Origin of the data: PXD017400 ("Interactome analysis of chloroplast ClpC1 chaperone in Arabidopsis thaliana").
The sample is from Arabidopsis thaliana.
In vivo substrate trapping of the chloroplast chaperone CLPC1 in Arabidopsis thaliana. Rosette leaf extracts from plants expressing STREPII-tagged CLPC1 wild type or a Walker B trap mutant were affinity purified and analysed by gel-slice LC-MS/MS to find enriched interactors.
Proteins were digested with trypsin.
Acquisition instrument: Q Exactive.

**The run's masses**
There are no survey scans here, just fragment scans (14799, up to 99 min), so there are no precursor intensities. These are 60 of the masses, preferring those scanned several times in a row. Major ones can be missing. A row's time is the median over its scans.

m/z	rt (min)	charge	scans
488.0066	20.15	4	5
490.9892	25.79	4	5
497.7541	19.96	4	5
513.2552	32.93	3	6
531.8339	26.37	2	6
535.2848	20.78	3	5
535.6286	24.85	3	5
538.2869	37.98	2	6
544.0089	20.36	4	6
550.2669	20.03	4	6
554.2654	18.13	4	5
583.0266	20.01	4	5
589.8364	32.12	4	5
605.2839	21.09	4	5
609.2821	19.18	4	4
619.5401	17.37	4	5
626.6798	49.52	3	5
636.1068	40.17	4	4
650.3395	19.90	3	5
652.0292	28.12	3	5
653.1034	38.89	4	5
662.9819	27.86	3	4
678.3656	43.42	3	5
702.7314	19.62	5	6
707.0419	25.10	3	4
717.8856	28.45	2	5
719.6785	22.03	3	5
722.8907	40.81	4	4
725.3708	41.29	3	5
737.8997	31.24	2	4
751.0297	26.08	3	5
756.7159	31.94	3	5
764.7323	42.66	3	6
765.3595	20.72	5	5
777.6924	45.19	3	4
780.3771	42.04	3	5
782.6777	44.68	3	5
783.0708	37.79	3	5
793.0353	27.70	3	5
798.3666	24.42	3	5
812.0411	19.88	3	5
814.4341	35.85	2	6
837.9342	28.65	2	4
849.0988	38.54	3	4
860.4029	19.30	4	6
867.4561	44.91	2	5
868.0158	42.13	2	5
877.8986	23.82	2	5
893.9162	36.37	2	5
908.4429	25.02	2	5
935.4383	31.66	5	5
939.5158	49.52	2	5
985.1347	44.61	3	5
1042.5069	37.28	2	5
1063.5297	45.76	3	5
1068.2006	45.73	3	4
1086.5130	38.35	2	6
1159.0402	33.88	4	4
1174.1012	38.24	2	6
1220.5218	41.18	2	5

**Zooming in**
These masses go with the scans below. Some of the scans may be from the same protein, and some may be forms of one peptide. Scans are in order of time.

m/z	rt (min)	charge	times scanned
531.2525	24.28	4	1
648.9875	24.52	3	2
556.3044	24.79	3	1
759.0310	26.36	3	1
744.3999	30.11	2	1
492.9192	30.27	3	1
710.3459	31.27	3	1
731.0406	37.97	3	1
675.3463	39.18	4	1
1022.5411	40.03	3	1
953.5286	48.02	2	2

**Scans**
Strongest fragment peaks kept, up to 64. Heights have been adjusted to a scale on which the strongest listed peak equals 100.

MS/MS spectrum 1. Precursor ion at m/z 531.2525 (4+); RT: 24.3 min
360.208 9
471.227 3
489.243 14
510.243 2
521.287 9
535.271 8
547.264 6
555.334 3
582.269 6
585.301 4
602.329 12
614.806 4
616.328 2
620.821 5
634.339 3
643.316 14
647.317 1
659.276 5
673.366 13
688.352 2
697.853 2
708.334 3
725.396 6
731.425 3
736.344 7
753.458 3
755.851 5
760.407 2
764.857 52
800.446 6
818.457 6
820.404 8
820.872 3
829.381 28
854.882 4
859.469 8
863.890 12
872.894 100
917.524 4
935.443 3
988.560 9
Ion assignments: {"y4": 535.271, "y5": 634.339, "y6": 820.404, "y7": 935.443, "y9++": 614.806, "y10++": 643.316, "y12++": 736.344, "y13++": 764.857, "y13+++": 510.243, "y14++": 829.381, "y15++": 872.894, "y15+++": 582.269, "b7": 708.334, "y5-H2O": 616.328, "y13-H2O++": 755.851, "y14-NH3++": 820.872, "y15-H2O++": 863.890}
Proposed sequence: YTISEGGEGHRDWVSC[+57.0215]VR[+14.0157] - 85%

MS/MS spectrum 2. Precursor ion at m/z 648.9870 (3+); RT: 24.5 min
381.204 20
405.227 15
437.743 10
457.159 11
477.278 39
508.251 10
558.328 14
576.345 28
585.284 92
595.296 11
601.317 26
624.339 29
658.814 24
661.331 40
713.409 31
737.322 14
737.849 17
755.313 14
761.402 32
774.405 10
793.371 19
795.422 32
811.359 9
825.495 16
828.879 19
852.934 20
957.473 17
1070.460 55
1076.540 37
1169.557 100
Ion assignments: {"y6": 624.339, "y7": 761.402, "y7++": 381.204, "y8++": 437.743, "y10": 1076.540, "b4": 508.251, "b6": 755.313, "b9": 1070.460}
Proposed sequence: HQLEC[+57.0215]SLSDIHGSGYLK at M+1 - 90%

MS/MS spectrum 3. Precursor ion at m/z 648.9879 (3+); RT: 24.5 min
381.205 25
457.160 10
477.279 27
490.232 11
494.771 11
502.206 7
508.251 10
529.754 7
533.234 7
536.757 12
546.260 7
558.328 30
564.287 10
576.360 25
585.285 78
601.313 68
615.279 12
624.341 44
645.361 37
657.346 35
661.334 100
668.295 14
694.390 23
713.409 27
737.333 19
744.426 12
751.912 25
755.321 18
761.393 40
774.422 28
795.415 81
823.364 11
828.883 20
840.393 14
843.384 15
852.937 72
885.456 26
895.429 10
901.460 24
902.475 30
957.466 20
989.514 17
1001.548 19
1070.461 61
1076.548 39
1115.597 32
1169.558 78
Ion assignments: {"y6": 624.341, "y7": 761.393, "y7++": 381.205, "y9": 989.514, "y10": 1076.548, "b4": 508.251, "b5": 668.295, "b6": 755.321, "b9": 1070.461, "y16-NH3++": 895.429}
Proposed sequence: HQLEC[+57.0215]SLSDIHGSGYLK at M+1 - 90%

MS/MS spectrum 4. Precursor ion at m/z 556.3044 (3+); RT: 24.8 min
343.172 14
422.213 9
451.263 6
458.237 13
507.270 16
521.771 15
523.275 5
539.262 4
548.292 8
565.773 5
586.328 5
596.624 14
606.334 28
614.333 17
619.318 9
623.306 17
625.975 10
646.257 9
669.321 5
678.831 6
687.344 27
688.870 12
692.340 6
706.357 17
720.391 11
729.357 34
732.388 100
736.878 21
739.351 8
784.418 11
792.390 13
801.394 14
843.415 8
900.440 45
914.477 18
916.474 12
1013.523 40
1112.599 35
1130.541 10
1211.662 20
Ion assignments: {"y5": 548.292, "y6": 619.318, "y7": 706.357, "y8": 843.415, "y8++": 422.213, "y9": 900.440, "y10": 1013.523, "y10++": 507.270, "y11": 1112.599, "y12": 1211.662, "y12++": 606.334, "y15++": 784.418}
Proposed sequence: VENIVVIGHSAC[+71.0371]GGIK - 70%

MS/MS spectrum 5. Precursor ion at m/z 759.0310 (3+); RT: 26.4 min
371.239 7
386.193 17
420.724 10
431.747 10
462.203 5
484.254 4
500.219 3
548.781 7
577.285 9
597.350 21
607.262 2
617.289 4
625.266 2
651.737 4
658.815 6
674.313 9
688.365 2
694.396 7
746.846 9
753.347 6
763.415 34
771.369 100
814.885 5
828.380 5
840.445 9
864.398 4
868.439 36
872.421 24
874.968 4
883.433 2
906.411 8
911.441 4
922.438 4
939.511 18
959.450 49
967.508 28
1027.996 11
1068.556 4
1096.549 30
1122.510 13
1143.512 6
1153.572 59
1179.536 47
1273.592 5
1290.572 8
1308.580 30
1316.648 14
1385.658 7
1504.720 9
Ion assignments: {"y5": 617.289, "y6": 674.313, "y7": 771.369, "y7++": 386.193, "y8": 872.421, "y9": 959.450, "y10": 1122.510, "y11": 1179.536, "y12": 1308.580, "b3": 371.239, "b6": 694.396, "b7": 868.439, "b8": 967.508, "b8++": 484.254, "b9": 1096.549, "b9++": 548.781, "b10": 1153.572, "b10++": 577.285, "b11": 1316.648, "b11++": 658.815, "b13": 1504.720, "y12-H2O": 1290.572, "b12-H2O": 1385.658, "a7": 840.445, "a8": 939.511, "a9": 1068.556, "prec-NH3+++": 753.347, "internal-PGGYS": 462.203, "internal-EPC[+71.0371]V": 500.219, "internal-PGGYSY": 625.266}
Proposed sequence: TLRPEPC[+71.0371]VEGYSTPGGYSYK - 90%

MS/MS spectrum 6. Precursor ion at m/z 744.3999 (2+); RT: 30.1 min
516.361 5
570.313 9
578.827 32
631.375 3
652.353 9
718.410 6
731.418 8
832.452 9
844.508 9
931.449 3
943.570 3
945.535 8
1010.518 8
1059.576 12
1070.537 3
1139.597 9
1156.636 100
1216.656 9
Ion assignments: {"y6": 631.375, "y7": 718.410, "y8": 832.452, "y9": 945.535, "y10": 1059.576, "y11": 1156.636, "y11++": 578.827, "y12++": 652.353, "y11-NH3": 1139.597, "y11-NH3++": 570.313}
Proposed sequence: [+42.0106]-AAFPNLNSDAGLKK - 99%

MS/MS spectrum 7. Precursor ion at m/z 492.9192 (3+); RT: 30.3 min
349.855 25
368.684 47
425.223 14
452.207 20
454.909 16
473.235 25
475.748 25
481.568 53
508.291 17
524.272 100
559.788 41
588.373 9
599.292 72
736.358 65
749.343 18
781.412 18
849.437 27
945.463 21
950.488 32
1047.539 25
Ion assignments: {"y4": 599.292, "y5": 736.358, "y5++": 368.684, "y6": 849.437, "y6++": 425.223, "y7": 950.488, "y7++": 475.748, "y8": 1047.539, "y8++": 524.272, "y9++": 559.788}
Proposed sequence: NPFAPTLHFNYR - 99%

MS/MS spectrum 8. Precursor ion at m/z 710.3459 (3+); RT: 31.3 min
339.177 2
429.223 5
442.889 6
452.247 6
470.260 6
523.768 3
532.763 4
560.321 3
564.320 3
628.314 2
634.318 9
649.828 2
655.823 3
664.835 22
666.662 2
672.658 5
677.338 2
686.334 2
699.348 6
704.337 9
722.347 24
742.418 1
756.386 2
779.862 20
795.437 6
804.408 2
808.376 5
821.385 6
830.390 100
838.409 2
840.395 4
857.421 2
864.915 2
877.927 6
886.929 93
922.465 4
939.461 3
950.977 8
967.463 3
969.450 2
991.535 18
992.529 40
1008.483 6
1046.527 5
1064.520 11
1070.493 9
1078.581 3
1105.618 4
Ion assignments: {"y6": 857.421, "y6++": 429.223, "y10++": 664.835, "y11++": 722.347, "y12++": 779.862, "y13++": 830.390, "y14++": 886.929, "y15++": 950.977, "y15+++": 634.318, "y16++": 1008.483, "y16+++": 672.658, "b4": 470.260, "b6": 686.334, "y5-NH3": 677.338, "y5-NH3++": 339.177, "y6-NH3": 840.395, "y7-NH3": 969.450, "y8-NH3": 1070.493, "y10-H2O++": 655.823, "y13-H2O++": 821.385, "y14-H2O++": 877.927, "b4-H2O": 452.247, "prec-H2O+++": 704.337}
Proposed sequence: [+42.0106]-ADKLTDDQITEYRESFR - 99%

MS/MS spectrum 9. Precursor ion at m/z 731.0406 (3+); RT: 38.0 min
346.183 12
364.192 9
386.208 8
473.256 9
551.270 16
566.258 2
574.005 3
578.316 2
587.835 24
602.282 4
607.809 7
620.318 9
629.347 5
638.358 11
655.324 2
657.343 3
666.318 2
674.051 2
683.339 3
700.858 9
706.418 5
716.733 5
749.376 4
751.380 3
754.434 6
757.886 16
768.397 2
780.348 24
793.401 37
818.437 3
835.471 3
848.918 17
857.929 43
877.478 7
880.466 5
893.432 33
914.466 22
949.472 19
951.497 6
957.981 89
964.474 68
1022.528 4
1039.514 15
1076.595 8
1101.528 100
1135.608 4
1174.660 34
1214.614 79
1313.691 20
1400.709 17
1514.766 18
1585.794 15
Ion assignments: {"y4": 473.256, "y5": 620.318, "y6": 780.348, "y7": 893.432, "y8": 964.474, "y9": 1101.528, "y9++": 551.270, "y10": 1214.614, "y10++": 607.809, "y11": 1313.691, "y11++": 657.343, "y12": 1400.709, "y12++": 700.858, "y13": 1514.766, "y13++": 757.886, "y14": 1585.794, "y14++": 793.401, "y15++": 857.929, "y16++": 914.466, "y17++": 957.981, "y18++": 1039.514, "b3": 364.192, "y13-NH3++": 749.376, "y15-H2O++": 848.918, "y17-NH3++": 949.472}
Proposed sequence: LYSLEANSVIHALC[+57.0215]FSPNR - 99%

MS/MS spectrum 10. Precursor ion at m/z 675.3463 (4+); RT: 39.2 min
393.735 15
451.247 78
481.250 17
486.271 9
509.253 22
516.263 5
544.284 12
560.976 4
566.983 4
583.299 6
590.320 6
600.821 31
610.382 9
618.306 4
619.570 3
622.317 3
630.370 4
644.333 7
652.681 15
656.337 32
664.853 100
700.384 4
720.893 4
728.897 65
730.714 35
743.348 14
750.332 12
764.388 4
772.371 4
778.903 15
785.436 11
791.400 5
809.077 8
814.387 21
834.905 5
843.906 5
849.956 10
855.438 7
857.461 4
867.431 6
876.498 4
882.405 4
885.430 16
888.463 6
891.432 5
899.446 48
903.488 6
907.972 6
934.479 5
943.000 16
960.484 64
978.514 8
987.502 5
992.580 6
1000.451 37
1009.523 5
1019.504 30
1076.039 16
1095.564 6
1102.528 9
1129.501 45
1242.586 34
Ion assignments: {"y7++": 393.735, "y8++": 451.247, "y10++": 544.284, "y11++": 600.821, "y12++": 664.853, "y13++": 728.897, "y13+++": 486.271, "y14++": 785.436, "y15++": 849.956, "y15+++": 566.983, "y17++": 943.000, "y18++": 978.514, "y18+++": 652.681, "y20++": 1095.564, "y20+++": 730.714, "b4": 509.253, "b6": 743.348, "b7": 814.387, "b8": 885.430, "b9": 1000.451, "b10": 1129.501, "b11": 1242.586, "b16++": 899.446, "y12-NH3++": 656.337, "y17-NH3++": 934.479, "b8-H2O": 867.431}
Proposed sequence: [-17.0265]-QLFHYAAADELKQLADDREAALAR - 99%

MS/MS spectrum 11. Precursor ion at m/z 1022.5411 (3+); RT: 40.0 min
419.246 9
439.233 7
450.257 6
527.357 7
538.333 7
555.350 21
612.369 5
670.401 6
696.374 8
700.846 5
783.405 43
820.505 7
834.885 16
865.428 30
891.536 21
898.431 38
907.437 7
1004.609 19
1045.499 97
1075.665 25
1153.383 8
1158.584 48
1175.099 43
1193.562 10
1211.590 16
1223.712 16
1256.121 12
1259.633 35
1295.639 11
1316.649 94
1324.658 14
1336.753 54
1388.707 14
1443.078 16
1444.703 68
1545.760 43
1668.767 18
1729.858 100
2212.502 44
Ion assignments: {"y3": 439.233, "y6": 696.374, "y7": 783.405, "y8": 898.431, "y9": 1045.499, "y10": 1158.584, "y11": 1259.633, "y12": 1316.649, "y14": 1444.703, "y15": 1545.760, "y17": 1729.858, "y17++": 865.428, "y25++": 1256.121, "b5": 555.350, "b8": 820.505, "b9": 891.536, "b10": 1004.609, "b11": 1075.665, "b11++": 538.333, "b13": 1336.753, "a5": 527.357}
Proposed sequence: KVVDLPPAAIAFNPSTGAGTIFDSGTVYTR - 99%

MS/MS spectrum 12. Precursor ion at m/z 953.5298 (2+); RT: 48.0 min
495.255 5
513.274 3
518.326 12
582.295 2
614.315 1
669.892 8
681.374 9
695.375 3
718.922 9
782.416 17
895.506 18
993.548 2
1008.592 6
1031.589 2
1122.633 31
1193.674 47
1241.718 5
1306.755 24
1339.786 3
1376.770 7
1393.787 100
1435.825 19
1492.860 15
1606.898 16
Ion assignments: {"y5": 681.374, "y6": 782.416, "y7": 895.506, "y8": 1008.592, "y9": 1122.633, "y10": 1193.674, "y11": 1306.755, "y12": 1393.787, "y13": 1492.860, "y14": 1606.898, "y12-NH3": 1376.770, "b5-H2O": 495.255, "b6-H2O": 582.295, "b7-H2O": 695.375, "b10-H2O": 993.548}
Proposed sequence: EAVNVSLANLLTYPFVR - 99%

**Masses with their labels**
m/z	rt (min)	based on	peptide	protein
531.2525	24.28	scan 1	YTISEGGEGHRDWVSC[+57.0215]VR[+14.0157]	RACK1A
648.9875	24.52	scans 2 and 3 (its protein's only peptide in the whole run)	HQLEC[+57.0215]SLSDIHGSGYLK at M+1	F21O3.2 (rests on one peptide)
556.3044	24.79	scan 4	VENIVVIGHSAC[+71.0371]GGIK (uncertain)	BCA1 (or a close relative), if the peptide is right
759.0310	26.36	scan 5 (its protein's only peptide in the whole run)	TLRPEPC[+71.0371]VEGYSTPGGYSYK	PYD1 (rests on one peptide)
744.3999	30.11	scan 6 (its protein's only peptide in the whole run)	[+42.0106]-AAFPNLNSDAGLKK	At1g30230 (rests on one peptide)
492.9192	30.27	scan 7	NPFAPTLHFNYR	CPX1 (or a close relative)
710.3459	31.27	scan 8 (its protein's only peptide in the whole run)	[+42.0106]-ADKLTDDQITEYRESFR	CML12 (rests on one peptide)
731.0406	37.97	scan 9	LYSLEANSVIHALC[+57.0215]FSPNR	RACK1A
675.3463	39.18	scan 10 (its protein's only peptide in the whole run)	[-17.0265]-QLFHYAAADELKQLADDREAALAR	F21O3.2 (rests on one peptide)
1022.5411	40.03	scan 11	KVVDLPPAAIAFNPSTGAGTIFDSGTVYTR	MOJ9.20
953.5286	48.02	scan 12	EAVNVSLANLLTYPFVR	BCA1 (or a close relative)

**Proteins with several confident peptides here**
- Scans 1 and 9: 2 peptides of Small ribosomal subunit protein RACK1z (RACK1A, O24456). These scans cover residues 140-157 and 229-247 of its 327 residues.
- Scans 2, 3 and 10: 2 peptides of F21O3.2 protein (F21O3.2, Q9S7A6). These scans cover residues 82-105 and 238-254 of its 368 residues.